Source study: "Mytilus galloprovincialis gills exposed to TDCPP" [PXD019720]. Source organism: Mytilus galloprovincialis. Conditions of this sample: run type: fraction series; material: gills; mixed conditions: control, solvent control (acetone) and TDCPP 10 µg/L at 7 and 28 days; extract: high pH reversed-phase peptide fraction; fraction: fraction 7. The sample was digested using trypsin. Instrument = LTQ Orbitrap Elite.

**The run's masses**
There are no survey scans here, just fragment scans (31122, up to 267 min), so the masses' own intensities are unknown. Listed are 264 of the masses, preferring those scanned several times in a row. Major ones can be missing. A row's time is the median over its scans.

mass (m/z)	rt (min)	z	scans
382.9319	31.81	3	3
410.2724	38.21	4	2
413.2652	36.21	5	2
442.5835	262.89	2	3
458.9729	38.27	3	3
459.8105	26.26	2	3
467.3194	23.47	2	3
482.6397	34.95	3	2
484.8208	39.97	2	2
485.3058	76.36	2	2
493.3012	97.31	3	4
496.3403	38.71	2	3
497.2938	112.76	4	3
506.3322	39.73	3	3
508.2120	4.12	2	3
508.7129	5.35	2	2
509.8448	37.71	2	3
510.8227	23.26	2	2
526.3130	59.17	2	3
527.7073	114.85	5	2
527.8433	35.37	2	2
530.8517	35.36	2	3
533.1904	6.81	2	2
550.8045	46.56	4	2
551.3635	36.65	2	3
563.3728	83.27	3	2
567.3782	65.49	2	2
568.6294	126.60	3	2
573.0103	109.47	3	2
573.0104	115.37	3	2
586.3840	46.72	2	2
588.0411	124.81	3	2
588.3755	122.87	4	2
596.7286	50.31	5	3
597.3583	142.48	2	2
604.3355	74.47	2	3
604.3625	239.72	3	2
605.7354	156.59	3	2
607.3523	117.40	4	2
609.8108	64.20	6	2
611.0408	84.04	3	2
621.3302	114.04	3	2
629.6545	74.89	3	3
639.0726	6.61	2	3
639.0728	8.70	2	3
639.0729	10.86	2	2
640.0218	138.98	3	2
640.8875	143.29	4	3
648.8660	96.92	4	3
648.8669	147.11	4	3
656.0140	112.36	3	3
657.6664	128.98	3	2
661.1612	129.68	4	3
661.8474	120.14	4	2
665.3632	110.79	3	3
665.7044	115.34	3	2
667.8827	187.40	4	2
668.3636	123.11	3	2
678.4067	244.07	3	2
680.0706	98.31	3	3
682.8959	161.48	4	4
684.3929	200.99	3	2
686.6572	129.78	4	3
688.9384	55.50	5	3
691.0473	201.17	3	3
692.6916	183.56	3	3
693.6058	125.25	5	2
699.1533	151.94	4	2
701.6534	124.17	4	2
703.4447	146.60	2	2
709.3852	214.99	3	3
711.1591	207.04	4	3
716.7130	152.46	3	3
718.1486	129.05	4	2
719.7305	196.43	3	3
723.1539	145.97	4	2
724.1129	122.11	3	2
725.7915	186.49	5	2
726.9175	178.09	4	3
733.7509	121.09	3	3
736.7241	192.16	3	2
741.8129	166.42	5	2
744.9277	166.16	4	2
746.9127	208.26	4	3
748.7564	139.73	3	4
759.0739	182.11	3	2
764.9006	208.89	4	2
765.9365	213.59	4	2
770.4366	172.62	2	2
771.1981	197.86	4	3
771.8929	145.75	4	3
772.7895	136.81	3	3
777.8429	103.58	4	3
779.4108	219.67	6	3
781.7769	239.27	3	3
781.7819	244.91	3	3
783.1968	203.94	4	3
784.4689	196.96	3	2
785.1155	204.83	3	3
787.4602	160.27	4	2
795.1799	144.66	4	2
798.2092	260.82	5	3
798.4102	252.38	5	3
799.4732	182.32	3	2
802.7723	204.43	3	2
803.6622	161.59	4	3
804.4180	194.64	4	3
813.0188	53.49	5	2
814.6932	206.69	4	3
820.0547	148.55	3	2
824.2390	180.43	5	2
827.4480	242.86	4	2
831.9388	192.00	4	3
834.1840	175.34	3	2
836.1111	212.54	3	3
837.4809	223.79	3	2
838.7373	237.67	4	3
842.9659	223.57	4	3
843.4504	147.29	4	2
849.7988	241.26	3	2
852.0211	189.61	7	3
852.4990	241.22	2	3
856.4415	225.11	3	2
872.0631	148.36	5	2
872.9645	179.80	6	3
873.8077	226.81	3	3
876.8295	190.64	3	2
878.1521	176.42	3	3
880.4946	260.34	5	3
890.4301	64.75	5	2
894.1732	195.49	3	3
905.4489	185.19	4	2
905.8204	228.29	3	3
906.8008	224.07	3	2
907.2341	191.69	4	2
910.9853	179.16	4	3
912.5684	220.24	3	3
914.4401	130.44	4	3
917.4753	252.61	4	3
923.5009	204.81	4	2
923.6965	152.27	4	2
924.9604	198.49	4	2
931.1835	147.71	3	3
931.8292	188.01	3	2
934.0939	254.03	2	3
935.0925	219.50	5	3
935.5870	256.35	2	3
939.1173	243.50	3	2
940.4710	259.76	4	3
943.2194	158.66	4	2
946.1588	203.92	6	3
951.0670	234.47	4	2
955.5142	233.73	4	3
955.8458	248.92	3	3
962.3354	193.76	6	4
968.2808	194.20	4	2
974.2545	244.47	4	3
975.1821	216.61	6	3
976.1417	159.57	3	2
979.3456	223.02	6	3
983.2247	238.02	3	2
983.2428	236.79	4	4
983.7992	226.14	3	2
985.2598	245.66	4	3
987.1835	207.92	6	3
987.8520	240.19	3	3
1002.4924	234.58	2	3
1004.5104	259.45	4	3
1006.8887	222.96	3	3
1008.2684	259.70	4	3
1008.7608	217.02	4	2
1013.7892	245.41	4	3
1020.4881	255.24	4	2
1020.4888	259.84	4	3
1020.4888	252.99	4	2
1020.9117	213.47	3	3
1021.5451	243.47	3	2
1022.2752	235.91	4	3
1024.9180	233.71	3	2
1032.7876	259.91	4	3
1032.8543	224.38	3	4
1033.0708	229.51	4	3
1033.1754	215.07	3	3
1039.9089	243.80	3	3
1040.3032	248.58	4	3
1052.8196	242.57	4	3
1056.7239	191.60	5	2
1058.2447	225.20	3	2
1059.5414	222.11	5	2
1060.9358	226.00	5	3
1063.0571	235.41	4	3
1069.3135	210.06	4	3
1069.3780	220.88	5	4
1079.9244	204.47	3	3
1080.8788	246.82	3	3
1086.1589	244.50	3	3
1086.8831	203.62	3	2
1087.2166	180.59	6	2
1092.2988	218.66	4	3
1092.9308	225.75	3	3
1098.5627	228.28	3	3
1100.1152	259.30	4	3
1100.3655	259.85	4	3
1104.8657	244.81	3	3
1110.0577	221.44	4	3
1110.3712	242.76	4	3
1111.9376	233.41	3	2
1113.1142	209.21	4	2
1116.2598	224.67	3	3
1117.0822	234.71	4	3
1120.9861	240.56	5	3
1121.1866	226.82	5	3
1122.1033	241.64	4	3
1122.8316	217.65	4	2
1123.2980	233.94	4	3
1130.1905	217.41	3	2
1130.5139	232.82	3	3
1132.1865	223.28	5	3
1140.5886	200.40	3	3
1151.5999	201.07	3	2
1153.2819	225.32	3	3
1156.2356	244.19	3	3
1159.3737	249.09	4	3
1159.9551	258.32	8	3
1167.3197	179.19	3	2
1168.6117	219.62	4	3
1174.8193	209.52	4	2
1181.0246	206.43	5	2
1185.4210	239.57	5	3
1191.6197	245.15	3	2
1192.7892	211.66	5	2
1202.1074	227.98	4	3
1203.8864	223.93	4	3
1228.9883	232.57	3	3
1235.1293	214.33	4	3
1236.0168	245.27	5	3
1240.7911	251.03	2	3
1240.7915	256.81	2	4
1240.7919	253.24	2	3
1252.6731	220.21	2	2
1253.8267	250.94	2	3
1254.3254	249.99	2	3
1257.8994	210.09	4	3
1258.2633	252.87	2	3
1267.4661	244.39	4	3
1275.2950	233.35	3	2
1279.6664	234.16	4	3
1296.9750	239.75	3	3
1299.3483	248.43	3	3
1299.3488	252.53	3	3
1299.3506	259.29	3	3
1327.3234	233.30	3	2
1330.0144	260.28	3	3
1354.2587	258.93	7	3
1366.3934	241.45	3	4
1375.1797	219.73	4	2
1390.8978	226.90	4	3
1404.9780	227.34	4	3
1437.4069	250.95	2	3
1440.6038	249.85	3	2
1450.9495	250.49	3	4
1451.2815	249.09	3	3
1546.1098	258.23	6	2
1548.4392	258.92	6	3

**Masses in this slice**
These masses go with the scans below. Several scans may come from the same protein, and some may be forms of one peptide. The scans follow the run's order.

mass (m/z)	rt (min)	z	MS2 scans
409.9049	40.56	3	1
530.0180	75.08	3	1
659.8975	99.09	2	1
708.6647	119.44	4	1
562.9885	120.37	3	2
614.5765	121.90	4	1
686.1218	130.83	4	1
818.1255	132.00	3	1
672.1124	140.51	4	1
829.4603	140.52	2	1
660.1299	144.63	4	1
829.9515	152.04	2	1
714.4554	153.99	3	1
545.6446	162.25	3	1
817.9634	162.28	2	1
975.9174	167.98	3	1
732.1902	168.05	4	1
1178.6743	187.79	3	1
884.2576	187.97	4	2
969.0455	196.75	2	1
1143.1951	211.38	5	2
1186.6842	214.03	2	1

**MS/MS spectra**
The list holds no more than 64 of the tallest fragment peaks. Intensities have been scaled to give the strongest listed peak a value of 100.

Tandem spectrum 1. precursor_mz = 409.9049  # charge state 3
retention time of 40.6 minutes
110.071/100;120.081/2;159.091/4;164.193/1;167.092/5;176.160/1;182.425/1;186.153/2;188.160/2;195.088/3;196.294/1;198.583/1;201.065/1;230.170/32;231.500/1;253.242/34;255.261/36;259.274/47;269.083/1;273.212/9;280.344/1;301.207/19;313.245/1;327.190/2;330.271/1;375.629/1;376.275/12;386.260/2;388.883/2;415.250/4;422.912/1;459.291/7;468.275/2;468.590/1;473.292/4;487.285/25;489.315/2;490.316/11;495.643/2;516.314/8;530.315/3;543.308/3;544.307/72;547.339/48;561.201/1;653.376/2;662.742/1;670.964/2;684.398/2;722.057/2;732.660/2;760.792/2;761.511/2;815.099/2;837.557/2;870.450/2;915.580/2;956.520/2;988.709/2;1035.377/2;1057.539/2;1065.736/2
Peak labels: imm H 110.071, imm W 159.091, internal GH-CO 167.092, internal GH 195.088, cleaved tag 230.170, a1 273.212, b1 301.207, y1 376.275, a2 459.291, y2-NH3 473.292, b2 487.285, y2 490.316, a3 516.314, y3-NH3 530.315, b3 544.307, y3 547.339, y4 684.398
Matches:
* [TMT6plex]-AWGHGNK[TMT6plex] 99%
From: Uncharacterized protein (MGAL_10B045587, A0A8B6D2K8)

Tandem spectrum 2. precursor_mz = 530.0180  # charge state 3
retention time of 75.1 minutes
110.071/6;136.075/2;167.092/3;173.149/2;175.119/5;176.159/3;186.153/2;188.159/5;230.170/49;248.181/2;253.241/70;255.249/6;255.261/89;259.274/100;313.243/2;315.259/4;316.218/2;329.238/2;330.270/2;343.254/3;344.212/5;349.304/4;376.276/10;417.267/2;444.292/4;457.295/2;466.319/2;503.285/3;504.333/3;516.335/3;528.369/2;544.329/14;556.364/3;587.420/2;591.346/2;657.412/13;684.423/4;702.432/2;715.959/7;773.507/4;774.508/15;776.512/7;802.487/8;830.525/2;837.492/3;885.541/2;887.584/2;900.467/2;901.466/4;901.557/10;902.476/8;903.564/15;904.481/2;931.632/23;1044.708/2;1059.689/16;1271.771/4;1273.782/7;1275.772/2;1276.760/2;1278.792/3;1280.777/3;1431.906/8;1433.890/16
Peak labels: cleaved tag 230.170, a1 316.218, b1 344.212, y1 376.276, a2 417.267, y4²⁺ 466.319, a3 516.335, b3 544.329, b4 657.412, y4 931.632, y5 1044.708
Matches:
* [TMT6plex]-NTVIPTK[TMT6plex]K[TMT6plex] 90%
From: Endoplasmic reticulum chaperone BIP (MGAL_10B043700, A0A8B6DZ82)

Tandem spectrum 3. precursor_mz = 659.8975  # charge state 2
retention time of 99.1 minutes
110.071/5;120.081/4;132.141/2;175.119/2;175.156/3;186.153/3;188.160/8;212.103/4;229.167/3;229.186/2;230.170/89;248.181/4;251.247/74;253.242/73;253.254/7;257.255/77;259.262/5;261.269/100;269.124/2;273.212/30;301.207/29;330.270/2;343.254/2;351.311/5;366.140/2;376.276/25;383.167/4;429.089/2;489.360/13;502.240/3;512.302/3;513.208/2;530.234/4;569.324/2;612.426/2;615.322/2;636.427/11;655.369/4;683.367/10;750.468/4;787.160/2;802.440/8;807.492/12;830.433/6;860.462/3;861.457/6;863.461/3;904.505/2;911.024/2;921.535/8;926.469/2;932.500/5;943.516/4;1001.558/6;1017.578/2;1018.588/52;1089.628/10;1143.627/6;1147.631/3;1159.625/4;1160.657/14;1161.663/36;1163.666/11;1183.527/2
Peak labels: imm F 120.081, cleaved tag 230.170, internal PNG 269.124, a1 273.212, b1 301.207, y1 376.276, internal PNGN 383.167, y2 489.360, b3 512.302, internal PNGNF 530.234, b4 569.324, y3 636.427, a5 655.369, b5 683.367, y4 750.468, a6 802.440, y5 807.492, b6 830.433, y6-NH3 904.505, y6 921.535, b7 943.516, y7-NH3 1001.558, y7 1018.588
Matches:
* [TMT6plex]-APNGNFLK[TMT6plex] 99%
From: Fascin (MGAL_10B027908, A0A8B6FU64)

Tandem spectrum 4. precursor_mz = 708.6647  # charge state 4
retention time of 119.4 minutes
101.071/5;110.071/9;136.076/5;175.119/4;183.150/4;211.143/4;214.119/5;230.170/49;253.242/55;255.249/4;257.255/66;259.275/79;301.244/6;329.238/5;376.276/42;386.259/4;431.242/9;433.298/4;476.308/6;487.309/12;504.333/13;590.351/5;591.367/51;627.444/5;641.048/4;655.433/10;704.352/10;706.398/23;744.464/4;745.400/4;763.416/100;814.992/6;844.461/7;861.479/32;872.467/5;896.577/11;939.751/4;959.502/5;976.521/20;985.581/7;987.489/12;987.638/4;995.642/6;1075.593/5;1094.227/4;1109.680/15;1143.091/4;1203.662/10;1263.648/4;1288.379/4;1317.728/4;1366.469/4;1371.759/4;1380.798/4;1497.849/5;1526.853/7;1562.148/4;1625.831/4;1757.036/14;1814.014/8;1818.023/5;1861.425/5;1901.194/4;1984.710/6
Peak labels: imm Q 101.071, internal PI-CO 183.150, internal PI 211.143, internal VN 214.119, cleaved tag 230.170, a1 301.244, b1 329.238, y1 376.276, b5²⁺ 431.242, b2 476.308, y2-NH3 487.309, y2 504.333, b3 590.351, y3 591.367, internal SK[TMT6plex]PI 655.433, y4 706.398, y5-H2O 745.400, y5 763.416, b10²⁺ 814.992, b5-NH3 844.461, b5 861.479, y7-NH3 959.502, y7 976.521, b13²⁺ 985.581, y8 1075.593, y9 1203.662, b11 1757.036
Matches:
* [TMT6plex]-VFNRN[Deamidated]SK[TMT6plex]PIIQVNVGDSQK[TMT6plex] 98%
From: Endoplasmic reticulum chaperone BIP (MGAL_10B043700, A0A8B6DZ82)

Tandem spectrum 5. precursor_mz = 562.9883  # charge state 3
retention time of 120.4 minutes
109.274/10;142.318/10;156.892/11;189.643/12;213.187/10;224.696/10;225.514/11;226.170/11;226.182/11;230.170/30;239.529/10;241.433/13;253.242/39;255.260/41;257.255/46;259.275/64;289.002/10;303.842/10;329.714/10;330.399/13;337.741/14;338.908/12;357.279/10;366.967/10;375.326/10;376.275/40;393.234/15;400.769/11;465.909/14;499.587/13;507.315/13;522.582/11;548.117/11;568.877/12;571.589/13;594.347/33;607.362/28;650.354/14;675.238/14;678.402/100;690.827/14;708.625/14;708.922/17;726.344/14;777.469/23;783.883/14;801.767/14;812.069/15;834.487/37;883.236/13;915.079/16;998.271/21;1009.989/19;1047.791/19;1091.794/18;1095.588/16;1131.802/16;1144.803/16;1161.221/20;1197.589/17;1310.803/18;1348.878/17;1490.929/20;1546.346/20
Peak labels: cleaved tag 230.170, y1 376.275, b1 393.234, y2 507.315, y3 594.347, b3 607.362, b4 678.402, b5 777.469, b6 834.487
Matches:
* [TMT6plex]-YLTAVGSTASMK[TMT6plex] 99%
From: Fascin (MGAL_10B027908, A0A8B6FU64)

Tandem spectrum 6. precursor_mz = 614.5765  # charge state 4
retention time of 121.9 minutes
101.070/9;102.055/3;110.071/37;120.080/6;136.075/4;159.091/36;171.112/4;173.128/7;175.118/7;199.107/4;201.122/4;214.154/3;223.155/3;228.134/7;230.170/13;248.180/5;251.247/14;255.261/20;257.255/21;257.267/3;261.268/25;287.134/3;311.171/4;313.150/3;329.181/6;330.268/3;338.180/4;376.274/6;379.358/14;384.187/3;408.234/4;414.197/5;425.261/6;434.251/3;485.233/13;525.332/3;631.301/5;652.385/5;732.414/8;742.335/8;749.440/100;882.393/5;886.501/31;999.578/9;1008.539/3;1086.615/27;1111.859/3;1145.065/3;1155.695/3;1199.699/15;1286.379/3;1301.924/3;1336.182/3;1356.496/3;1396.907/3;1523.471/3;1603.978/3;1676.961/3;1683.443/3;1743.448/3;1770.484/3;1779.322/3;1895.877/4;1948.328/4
Peak labels: imm Q 101.070, imm E 102.055, imm H 110.071, imm W 159.091, a2 171.112, internal TV-CO 173.128, y1 175.118, b2 199.107, internal TV 201.122, internal VQ 228.134, internal TNA 287.134, internal TVQ-H2O 311.171, internal PTN 313.150, internal TVQ 329.181, internal SIH 338.180, internal PTNA 384.187, y3-NH3 408.234, b4 414.197, y3 425.261, b5 485.233, y5 652.385, y6-NH3 732.414, b7 742.335, y6 749.440, y7 886.501, y8 999.578, y9 1086.615, y10 1199.699
Matches:
* TPTNAEQWTVQLSIHPQVHLR 99%
From: Fascin (MGAL_10B027908, A0A8B6FU64)

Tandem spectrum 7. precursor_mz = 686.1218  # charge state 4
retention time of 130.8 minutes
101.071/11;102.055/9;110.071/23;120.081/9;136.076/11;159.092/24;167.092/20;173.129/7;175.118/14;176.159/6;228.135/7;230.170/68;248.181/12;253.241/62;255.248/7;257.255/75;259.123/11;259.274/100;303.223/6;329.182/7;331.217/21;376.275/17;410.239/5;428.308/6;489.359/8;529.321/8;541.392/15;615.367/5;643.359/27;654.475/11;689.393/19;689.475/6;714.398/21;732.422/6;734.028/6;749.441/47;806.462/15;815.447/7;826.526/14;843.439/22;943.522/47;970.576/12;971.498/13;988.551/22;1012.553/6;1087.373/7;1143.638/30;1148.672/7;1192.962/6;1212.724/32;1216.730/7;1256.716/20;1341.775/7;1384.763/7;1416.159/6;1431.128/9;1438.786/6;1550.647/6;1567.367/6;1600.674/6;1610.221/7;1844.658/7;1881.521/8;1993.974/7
Peak labels: imm Q 101.071, imm E 102.055, imm H 110.071, imm W 159.092, y1 175.118, cleaved tag 230.170, a1 303.223, internal TVQ 329.182, b1 331.217, b3 529.321, a4 615.367, b4 643.359, b5 714.398, y6 749.441, a6 815.447, b6 843.439, y7 943.522, b7 971.498, y9 1143.638, y10 1256.716
Matches:
* [TMT6plex]-TPTNAEQWTVQLSIH[Carbamidomethyl]PQVHLR 70%
From: Fascin (MGAL_10B027908, A0A8B6FU64), if the peptide is right

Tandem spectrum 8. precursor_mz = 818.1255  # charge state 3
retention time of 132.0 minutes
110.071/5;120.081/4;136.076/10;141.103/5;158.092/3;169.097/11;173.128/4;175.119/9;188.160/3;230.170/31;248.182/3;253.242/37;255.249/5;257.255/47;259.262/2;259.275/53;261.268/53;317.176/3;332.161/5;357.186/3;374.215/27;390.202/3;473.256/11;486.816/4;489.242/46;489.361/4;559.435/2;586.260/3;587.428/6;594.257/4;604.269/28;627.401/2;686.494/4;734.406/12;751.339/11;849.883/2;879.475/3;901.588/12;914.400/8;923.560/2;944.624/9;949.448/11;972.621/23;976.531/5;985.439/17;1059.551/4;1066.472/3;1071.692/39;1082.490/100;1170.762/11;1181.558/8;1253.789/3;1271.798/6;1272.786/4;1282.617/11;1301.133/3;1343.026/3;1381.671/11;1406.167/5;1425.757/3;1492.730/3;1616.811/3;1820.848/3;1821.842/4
Peak labels: imm F 120.081, imm Y 136.076, internal PA-CO 141.103, y1-NH3 158.092, internal PA 169.097, y1 175.119, cleaved tag 230.170, internal PAY 332.161, y3-NH3 357.186, y3 374.215, b5²⁺ 486.816, y4 489.242, a1 559.435, y5-H2O 586.260, b1 587.428, internal PAYFN[Deamidated] 594.257, y5 604.269, b8-H2O²⁺ 627.401, b2 686.494, y6 751.339, b4 901.588, y7 914.400, a5 944.624, b5 972.621, y8 985.439, b6 1071.692, y9 1082.490, b7 1170.762, y10 1181.558, b8-H2O 1253.789, b8 1271.798, y11 1282.617, y12 1381.671
Matches:
* [TMT6plex]-K[TMT6plex]VTNAVVTVPAYFN[Deamidated]DAQR 99%
From: Endoplasmic reticulum chaperone BIP (MGAL_10B043700, A0A8B6DZ82)

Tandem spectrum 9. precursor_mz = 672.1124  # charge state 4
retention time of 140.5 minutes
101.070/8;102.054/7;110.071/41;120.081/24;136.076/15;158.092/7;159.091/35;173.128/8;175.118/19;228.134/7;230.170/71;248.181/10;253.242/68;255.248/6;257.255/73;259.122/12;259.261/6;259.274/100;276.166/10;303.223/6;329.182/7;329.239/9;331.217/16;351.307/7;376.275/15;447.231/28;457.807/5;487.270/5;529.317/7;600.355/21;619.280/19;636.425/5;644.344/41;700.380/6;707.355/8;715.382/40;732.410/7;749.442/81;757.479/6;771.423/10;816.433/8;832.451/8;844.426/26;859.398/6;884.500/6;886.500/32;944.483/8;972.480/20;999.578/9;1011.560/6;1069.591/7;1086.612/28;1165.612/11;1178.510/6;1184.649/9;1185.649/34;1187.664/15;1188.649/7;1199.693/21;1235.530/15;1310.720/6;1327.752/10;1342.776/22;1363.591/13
Compared with scan 6, this peptide measures about 230.14 Da heavier. Recurring here: that scan's y1, y6, y7, y8, y9 and y10. Shifted by that mass: that scan's b4 to 644.344, b5 to 715.382, b7 to 972.480.
Peak labels: imm Q 101.070, imm E 102.054, imm H 110.071, y1-NH3 158.092, imm W 159.091, y1 175.118, cleaved tag 230.170, a1 303.223, internal TVQ 329.182, b1 331.217, b3 529.317, y10²⁺ 600.355, b4 644.344, b5 715.382, y6-NH3 732.410, y6 749.442, a6 816.433, b6 844.426, y7 886.500, a7 944.483, b7 972.480, y8 999.578, y9-NH3 1069.591, y9 1086.612, y10 1199.693, y11-NH3 1310.720, y11 1327.752
Matches:
* [TMT6plex]-TPTN[Deamidated]AEQWTVQLSIHPQVHLR 99%
From: Fascin (MGAL_10B027908, A0A8B6FU64)

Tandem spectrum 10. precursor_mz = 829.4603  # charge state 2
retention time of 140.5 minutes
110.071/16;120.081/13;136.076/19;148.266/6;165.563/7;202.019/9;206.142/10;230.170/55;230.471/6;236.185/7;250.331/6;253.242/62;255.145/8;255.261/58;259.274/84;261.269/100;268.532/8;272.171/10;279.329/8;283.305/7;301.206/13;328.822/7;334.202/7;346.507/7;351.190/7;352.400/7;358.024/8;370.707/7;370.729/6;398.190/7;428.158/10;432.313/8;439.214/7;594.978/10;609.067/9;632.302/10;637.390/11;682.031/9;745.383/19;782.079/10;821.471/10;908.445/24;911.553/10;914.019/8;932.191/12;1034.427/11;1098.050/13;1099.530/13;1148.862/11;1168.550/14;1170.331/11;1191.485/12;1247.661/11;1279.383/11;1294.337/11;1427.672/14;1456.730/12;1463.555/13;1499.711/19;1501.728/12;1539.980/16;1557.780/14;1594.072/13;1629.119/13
Peak labels: imm F 120.081, imm Y 136.076, cleaved tag 230.170, b1 301.206, b4 632.302, y3 637.390, b5 745.383, b6 908.445
Matches:
* [TMT6plex]-AC[Carbamidomethyl]NGLYIFNK[TMT6plex] 90%
From: Fascin (MGAL_10B027908, A0A8B6FU64)

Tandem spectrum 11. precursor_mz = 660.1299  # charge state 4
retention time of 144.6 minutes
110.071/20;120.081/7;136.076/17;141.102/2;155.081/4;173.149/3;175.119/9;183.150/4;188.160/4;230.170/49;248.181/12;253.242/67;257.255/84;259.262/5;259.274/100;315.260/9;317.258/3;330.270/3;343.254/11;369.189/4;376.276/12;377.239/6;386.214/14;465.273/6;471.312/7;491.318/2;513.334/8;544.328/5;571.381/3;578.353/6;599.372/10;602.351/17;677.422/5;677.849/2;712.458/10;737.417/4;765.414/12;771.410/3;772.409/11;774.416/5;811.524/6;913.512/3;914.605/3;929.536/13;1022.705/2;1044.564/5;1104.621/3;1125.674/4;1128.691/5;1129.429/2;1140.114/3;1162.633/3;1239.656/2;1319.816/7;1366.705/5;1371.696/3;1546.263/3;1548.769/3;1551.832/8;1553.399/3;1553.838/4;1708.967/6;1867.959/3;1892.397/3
Peak labels: imm F 120.081, imm Y 136.076, y1 175.119, cleaved tag 230.170, a1 315.260, b1 343.254, y3-NH3 369.189, y3 386.214, y6²⁺ 465.273, b2 471.312, internal GK[TMT6plex]E 544.328, a3 571.381, b3 599.372, y9²⁺ 677.849, b4 712.458, b5 811.524, y6 929.536, y7 1044.564, b10 1708.967
Matches:
* [TMT6plex]-IQQLVK[TMT6plex]DYFN[Deamidated]GK[TMT6plex]EPNR 99%
From: Endoplasmic reticulum chaperone BIP (MGAL_10B043700, A0A8B6DZ82)

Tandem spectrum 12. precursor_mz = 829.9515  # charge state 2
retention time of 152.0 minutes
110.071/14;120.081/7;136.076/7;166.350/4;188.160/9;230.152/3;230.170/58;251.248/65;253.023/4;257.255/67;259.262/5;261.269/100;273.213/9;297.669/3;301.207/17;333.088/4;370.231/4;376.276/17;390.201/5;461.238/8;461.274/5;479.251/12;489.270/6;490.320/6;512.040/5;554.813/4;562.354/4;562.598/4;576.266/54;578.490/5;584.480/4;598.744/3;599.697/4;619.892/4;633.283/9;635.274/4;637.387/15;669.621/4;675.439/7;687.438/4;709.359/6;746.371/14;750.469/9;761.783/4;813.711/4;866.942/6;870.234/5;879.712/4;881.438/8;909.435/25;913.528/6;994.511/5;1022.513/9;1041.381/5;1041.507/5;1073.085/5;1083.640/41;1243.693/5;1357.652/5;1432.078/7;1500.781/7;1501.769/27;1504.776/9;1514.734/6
Relative to scan 10, the neutral mass is about 0.98 Da heavier. Recurring here: that scan's b1 and y3. Moved by the same mass: scan 10's b4 to 633.283, b5 to 746.371, b6 to 909.435.
Peak labels: imm F 120.081, imm Y 136.076, cleaved tag 230.170, a1 273.213, b1 301.207, internal C[Carbamidomethyl]N[Deamidated]G 333.088, y1 376.276, b2 461.238, y2 490.320, b3 576.266, b4 633.283, y3 637.387, b5 746.371, y4 750.469, a6 881.438, b6 909.435, y5 913.528, b7 1022.513, y7 1083.640
Matches:
* [TMT6plex]-AC[Carbamidomethyl]N[Deamidated]GLYIFNK[TMT6plex] 99%
From: Fascin (MGAL_10B027908, A0A8B6FU64)

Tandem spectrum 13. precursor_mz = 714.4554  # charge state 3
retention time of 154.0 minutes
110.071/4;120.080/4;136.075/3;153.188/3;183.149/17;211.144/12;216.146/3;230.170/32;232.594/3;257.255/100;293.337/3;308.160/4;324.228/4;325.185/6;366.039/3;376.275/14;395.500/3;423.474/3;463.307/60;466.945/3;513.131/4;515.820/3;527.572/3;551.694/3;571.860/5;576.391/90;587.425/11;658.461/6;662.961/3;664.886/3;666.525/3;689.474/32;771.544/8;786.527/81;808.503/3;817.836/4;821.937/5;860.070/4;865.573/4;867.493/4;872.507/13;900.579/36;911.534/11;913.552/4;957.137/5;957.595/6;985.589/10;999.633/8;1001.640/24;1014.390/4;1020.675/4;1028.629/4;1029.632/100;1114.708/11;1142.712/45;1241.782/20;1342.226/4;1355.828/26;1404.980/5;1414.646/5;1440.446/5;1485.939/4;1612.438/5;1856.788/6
Peak labels: no assignments
Matches: unknown

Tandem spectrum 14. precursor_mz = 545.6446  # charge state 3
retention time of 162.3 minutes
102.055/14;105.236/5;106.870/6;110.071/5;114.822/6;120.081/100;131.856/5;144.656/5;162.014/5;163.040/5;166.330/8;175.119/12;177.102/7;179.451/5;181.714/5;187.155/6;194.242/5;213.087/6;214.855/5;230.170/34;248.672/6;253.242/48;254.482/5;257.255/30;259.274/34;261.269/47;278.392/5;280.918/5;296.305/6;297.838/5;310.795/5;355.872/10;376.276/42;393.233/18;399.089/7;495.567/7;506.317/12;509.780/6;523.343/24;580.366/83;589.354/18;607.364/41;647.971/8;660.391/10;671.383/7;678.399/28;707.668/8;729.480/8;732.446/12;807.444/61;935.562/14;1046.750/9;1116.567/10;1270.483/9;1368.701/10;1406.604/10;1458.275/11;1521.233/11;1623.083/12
Peak labels: imm E 102.055, imm F 120.081, cleaved tag 230.170, y1 376.276, b1 393.233, b2 506.317, y2 523.343, y3 580.366, b3-H2O 589.354, b3 607.364, b4-H2O 660.391, b4 678.399, b5 807.444
Matches:
* [TMT6plex]-YLTAETFGFK[TMT6plex] 99%
From: Fascin (MGAL_10B027908, A0A8B6FU64)

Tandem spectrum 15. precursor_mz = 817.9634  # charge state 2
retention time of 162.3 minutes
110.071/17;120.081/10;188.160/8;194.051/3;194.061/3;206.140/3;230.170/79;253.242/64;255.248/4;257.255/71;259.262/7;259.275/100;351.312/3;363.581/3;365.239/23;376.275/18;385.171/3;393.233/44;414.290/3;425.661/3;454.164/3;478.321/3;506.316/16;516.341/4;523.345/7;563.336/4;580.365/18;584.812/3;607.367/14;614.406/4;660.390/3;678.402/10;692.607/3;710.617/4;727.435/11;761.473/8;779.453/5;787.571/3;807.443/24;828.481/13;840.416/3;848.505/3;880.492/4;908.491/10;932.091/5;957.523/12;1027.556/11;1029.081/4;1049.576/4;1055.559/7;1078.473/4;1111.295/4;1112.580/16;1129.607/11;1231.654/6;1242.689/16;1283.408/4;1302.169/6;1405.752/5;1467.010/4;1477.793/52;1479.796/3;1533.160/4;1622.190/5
The same neutral mass as scan 14, in a different charge state and at about the same time. Shared peaks include scan 14's b1, b2, b3, b4, b5, y1, y2 and y3.
Peak labels: imm F 120.081, cleaved tag 230.170, a1 365.239, y1 376.275, b1 393.233, a2 478.321, b2 506.316, y2 523.345, y3-NH3 563.336, y3 580.365, b3 607.367, b4-H2O 660.390, b4 678.402, y4 727.435, a5 779.453, b5 807.443, y5 828.481, a6 880.492, b6 908.491, y6 957.523, b7 1055.559, b8 1112.580, y8 1129.607, y9 1242.689
Matches:
* [TMT6plex]-YLTAETFGFK[TMT6plex] 99%
From: Fascin (MGAL_10B027908, A0A8B6FU64)

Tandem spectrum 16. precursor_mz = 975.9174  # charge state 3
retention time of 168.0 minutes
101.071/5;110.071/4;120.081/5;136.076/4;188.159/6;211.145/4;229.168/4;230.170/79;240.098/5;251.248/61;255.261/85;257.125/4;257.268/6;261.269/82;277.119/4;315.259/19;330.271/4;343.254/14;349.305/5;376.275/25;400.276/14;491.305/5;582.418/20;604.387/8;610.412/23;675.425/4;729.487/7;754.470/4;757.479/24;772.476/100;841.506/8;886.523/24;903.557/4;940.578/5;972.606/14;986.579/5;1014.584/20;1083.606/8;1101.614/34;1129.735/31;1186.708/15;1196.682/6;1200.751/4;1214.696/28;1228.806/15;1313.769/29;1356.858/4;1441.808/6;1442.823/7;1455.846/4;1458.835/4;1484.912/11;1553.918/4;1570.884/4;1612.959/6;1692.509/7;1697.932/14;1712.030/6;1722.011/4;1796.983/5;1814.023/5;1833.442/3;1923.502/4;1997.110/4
Peak labels: imm Q 101.071, imm F 120.081, internal PI 211.145, cleaved tag 230.170, internal QQ 257.125, internal FE 277.119, a1 315.259, b1 343.254, y1 376.275, b2 400.276, y2 491.305, a4 582.418, y3 604.387, b4 610.412, y4 675.425, a5 729.487, y5-H2O 754.470, b5 757.479, y5 772.476, b6 886.523, b7 1014.584, b8-H2O 1083.606, b8 1101.614, y6 1129.735, a9 1186.708, b9-H2O 1196.682, b9 1214.696, y7 1228.806, b10 1313.769, y8 1356.858, b11 1441.808, b11 13C 1442.823, y9 1484.912, y10 1612.959, b13 1697.932, y11 1712.030
Matches:
* [TMT6plex]-LGPIFEQSLVQQQVK[TMT6plex]PALDK[TMT6plex] 99%
From: Serine/threonine-protein phosphatase 2A regulatory subunit A (MGAL_10B028679, A0A8B6HB25)

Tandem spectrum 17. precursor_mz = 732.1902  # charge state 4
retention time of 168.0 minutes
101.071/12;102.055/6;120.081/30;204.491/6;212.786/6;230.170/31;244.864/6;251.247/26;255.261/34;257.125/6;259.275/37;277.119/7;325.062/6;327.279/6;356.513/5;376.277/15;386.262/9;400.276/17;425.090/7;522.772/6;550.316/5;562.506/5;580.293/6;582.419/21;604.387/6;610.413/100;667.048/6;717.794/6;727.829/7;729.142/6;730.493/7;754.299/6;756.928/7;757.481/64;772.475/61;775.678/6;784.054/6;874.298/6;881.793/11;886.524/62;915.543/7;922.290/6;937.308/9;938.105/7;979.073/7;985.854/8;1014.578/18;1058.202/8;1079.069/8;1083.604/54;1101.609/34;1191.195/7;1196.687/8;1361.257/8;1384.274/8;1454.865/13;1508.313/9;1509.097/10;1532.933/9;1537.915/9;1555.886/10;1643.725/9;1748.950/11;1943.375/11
Same neutral mass as scan 16, at another charge and at about the same time. Shared peaks include that scan's b4, b5, b6, b7, b8, y1, y3 and y5.
Peak labels: imm Q 101.071, imm E 102.055, imm F 120.081, cleaved tag 230.170, internal QQ 257.125, internal FE 277.119, y1 376.277, b2 400.276, a4 582.419, y3 604.387, b4 610.413, b5 757.481, y5 772.475, b6 886.524, b7 1014.578, b8-H2O 1083.604, b8 1101.609, b9-H2O 1196.687
Matches:
* [TMT6plex]-LGPIFEQSLVQQQVK[TMT6plex]PALDK[TMT6plex] 90%
From: Serine/threonine-protein phosphatase 2A regulatory subunit A (MGAL_10B028679, A0A8B6HB25)

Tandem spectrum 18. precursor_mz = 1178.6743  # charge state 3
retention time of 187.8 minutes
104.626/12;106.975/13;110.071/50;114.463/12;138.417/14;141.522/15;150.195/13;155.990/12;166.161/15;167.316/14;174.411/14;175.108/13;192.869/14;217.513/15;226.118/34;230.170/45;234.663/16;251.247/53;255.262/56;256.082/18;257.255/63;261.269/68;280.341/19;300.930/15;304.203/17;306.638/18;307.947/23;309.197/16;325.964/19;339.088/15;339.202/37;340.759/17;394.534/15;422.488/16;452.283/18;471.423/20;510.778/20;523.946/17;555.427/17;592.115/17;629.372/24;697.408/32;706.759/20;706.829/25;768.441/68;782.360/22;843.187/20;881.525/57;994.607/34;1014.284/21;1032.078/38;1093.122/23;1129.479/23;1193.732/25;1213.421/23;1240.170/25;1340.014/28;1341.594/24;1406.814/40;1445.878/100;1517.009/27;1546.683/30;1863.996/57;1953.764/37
Peak labels: imm H 110.071, cleaved tag 230.170, internal PQI 339.202, internal PQII 452.283, y4 697.408, y5 768.441, y6 881.525, y7 994.607, b8 1406.814, y11 1445.878
Matches:
* [TMT6plex]-TITK[TMT6plex]DELFTIEDSHPQIILIAYTGK[TMT6plex] 90%
From: Fascin (MGAL_10B027908, A0A8B6FU64)

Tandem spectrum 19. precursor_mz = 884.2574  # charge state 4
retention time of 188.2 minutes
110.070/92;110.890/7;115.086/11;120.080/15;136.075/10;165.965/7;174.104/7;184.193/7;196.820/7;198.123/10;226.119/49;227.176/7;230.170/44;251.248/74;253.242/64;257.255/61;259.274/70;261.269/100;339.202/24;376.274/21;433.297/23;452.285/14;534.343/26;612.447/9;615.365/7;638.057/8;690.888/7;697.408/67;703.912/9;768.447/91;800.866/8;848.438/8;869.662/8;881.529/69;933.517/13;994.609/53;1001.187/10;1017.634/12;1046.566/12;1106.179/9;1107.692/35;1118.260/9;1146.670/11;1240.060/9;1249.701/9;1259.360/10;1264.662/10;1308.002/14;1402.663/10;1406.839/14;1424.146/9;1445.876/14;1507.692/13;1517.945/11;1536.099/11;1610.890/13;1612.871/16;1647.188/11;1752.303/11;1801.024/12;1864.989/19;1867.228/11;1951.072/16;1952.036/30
Same neutral mass as scan 18, in a different charge state and at about the same time. The peaks in common include scan 18's b8, y4, y5, y6, y7 and y11.
Peak labels: imm H 110.070, imm F 120.080, imm Y 136.075, internal PQ-CO 198.123, internal PQ 226.119, internal II 227.176, cleaved tag 230.170, internal PQI 339.202, y1 376.274, y2 433.297, internal PQII 452.285, y3 534.343, y4 697.408, b8²⁺ 703.912, y5 768.447, y6 881.529, y7 994.609, b5 1017.634, y8 1107.692, b6 1146.670, b8 1406.839, y11 1445.876, b13 1952.036
Matches:
* [TMT6plex]-TITK[TMT6plex]DELFTIEDSHPQIILIAYTGK[TMT6plex] 99%
From: Fascin (MGAL_10B027908, A0A8B6FU64)

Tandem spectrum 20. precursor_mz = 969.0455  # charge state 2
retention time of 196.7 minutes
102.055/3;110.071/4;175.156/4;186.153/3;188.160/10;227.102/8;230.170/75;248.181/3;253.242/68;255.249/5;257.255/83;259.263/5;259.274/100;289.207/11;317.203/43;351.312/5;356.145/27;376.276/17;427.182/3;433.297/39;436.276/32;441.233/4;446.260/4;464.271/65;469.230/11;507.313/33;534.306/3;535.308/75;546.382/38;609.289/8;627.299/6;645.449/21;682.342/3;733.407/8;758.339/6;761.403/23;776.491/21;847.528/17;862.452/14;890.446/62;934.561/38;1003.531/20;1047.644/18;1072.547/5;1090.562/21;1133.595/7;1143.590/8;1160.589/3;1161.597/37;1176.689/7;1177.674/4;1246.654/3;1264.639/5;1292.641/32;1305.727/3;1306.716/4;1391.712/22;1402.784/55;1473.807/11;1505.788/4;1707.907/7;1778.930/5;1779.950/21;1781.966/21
Peak labels: imm E 102.055, internal PE 227.102, cleaved tag 230.170, a1 289.207, b1 317.203, internal PEE 356.145, y1 376.276, internal APEE 427.182, y2 433.297, a2 436.276, b2-H2O 446.260, b2 464.271, internal PEEI 469.230, a3 507.313, b3 535.308, y3 546.382, internal PEEISA 627.299, y4 645.449, a5 733.407, b5 761.403, y5 776.491, y6 847.528, a6 862.452, b6 890.446, y7 934.561, b7 1003.531, y8 1047.644, b8-H2O 1072.547, b8 1090.562, b9-H2O 1143.590, b9 1161.597, y9 1176.689, a10 1264.639, b10 1292.641, y10 1305.727, b11 1391.712, y11 1402.784, y12 1473.807
Matches:
* [TMT6plex]-SFAPEEISAMVLGK[TMT6plex] 99%
From: Endoplasmic reticulum chaperone BIP (MGAL_10B043700, A0A8B6DZ82)

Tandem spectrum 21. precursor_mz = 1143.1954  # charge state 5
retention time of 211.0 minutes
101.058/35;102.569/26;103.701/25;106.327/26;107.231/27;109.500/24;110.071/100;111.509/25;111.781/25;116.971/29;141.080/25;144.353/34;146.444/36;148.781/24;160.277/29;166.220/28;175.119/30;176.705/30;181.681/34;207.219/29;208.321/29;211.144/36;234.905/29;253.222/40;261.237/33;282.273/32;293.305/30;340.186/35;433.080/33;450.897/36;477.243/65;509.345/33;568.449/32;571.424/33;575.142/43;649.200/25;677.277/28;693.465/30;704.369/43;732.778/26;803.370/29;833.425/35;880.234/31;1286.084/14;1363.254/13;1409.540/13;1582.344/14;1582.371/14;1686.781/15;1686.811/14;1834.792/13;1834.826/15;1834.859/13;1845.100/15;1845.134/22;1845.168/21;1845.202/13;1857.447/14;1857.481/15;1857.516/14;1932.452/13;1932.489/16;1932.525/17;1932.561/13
Peak labels: no assignments
Matches: no peptide assigned

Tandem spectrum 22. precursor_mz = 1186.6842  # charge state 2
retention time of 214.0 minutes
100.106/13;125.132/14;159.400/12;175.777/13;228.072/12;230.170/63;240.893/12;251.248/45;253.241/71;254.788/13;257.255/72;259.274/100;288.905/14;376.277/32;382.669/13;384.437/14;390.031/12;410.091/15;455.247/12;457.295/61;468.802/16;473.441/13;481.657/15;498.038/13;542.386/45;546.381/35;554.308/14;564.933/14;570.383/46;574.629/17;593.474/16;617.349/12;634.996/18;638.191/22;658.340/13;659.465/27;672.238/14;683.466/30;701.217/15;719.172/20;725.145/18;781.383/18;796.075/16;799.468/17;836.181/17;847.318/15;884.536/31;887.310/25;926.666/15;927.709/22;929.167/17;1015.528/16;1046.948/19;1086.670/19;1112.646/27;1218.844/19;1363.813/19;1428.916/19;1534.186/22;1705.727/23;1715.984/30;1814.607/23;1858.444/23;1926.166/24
Peak labels: cleaved tag 230.170, y1 376.277, b2 457.295, a3 542.386, y3 546.381, b3 570.383, y4 659.465, b4 683.466, b6 884.536, b8 1112.646
Matches:
* [TMT6plex]-LNIISNLDC[Carbamidomethyl]VNEVIGIK[TMT6plex] 99%
From: Serine/threonine-protein phosphatase 2A regulatory subunit A (MGAL_10B028679, A0A8B6HB25)

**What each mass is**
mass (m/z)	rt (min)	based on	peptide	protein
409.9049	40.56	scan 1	[TMT6plex]-AWGHGNK[TMT6plex]	Uncharacterized protein (A0A8B6D2K8)
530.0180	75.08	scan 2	[TMT6plex]-NTVIPTK[TMT6plex]K[TMT6plex]	Endoplasmic reticulum chaperone BIP (A0A8B6DZ82)
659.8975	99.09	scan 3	[TMT6plex]-APNGNFLK[TMT6plex]	Fascin (A0A8B6FU64)
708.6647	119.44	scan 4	[TMT6plex]-VFNRN[Deamidated]SK[TMT6plex]PIIQVNVGDSQK[TMT6plex]	Endoplasmic reticulum chaperone BIP (A0A8B6DZ82)
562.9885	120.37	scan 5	[TMT6plex]-YLTAVGSTASMK[TMT6plex]	Fascin (A0A8B6FU64)
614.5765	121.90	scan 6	TPTNAEQWTVQLSIHPQVHLR	Fascin (A0A8B6FU64)
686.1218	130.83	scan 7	[TMT6plex]-TPTNAEQWTVQLSIH[Carbamidomethyl]PQVHLR (uncertain)	Fascin (A0A8B6FU64), if the peptide is right
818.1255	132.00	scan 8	[TMT6plex]-K[TMT6plex]VTNAVVTVPAYFN[Deamidated]DAQR	Endoplasmic reticulum chaperone BIP (A0A8B6DZ82)
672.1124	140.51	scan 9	[TMT6plex]-TPTN[Deamidated]AEQWTVQLSIHPQVHLR	Fascin (A0A8B6FU64)
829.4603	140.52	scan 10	[TMT6plex]-AC[Carbamidomethyl]NGLYIFNK[TMT6plex]	Fascin (A0A8B6FU64)
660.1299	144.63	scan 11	[TMT6plex]-IQQLVK[TMT6plex]DYFN[Deamidated]GK[TMT6plex]EPNR	Endoplasmic reticulum chaperone BIP (A0A8B6DZ82)
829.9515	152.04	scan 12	[TMT6plex]-AC[Carbamidomethyl]N[Deamidated]GLYIFNK[TMT6plex]	Fascin (A0A8B6FU64)
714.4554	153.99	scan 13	unlabelled	-
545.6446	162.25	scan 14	[TMT6plex]-YLTAETFGFK[TMT6plex]	Fascin (A0A8B6FU64)
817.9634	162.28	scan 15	[TMT6plex]-YLTAETFGFK[TMT6plex]	Fascin (A0A8B6FU64)
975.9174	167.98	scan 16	[TMT6plex]-LGPIFEQSLVQQQVK[TMT6plex]PALDK[TMT6plex]	Serine/threonine-protein phosphatase 2A regulatory subunit A (A0A8B6HB25)
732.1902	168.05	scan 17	[TMT6plex]-LGPIFEQSLVQQQVK[TMT6plex]PALDK[TMT6plex]	Serine/threonine-protein phosphatase 2A regulatory subunit A (A0A8B6HB25)
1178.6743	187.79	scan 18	[TMT6plex]-TITK[TMT6plex]DELFTIEDSHPQIILIAYTGK[TMT6plex]	Fascin (A0A8B6FU64)
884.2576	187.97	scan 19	[TMT6plex]-TITK[TMT6plex]DELFTIEDSHPQIILIAYTGK[TMT6plex]	Fascin (A0A8B6FU64)
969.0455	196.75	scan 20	[TMT6plex]-SFAPEEISAMVLGK[TMT6plex]	Endoplasmic reticulum chaperone BIP (A0A8B6DZ82)
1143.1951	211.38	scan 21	unlabelled	-
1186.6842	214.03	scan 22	[TMT6plex]-LNIISNLDC[Carbamidomethyl]VNEVIGIK[TMT6plex]	Serine/threonine-protein phosphatase 2A regulatory subunit A (A0A8B6HB25)

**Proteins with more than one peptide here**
- Scans 2, 4, 8, 11 and 20: 5 peptides of Endoplasmic reticulum chaperone BIP (MGAL_10B043700, A0A8B6DZ82). These scans cover residues 170-202, 214-231, 421-436 and 490-497 of its 712 residues.
- Scans 3, 5, 6, 9, 10, 12, 14, 15, 18 and 19: 6 peptides of Fascin (MGAL_10B027908, A0A8B6FU64). These scans cover residues 26-35, 129-149, 234-245, 250-274, 354-363 and 473-480 of its 502 residues. Scan 7 may belong here too.
- Scans 16, 17 and 22: 2 peptides of Serine/threonine-protein phosphatase 2A regulatory subunit A (MGAL_10B028679, A0A8B6HB25). These scans cover residues 383-399 and 548-567 of its 590 residues.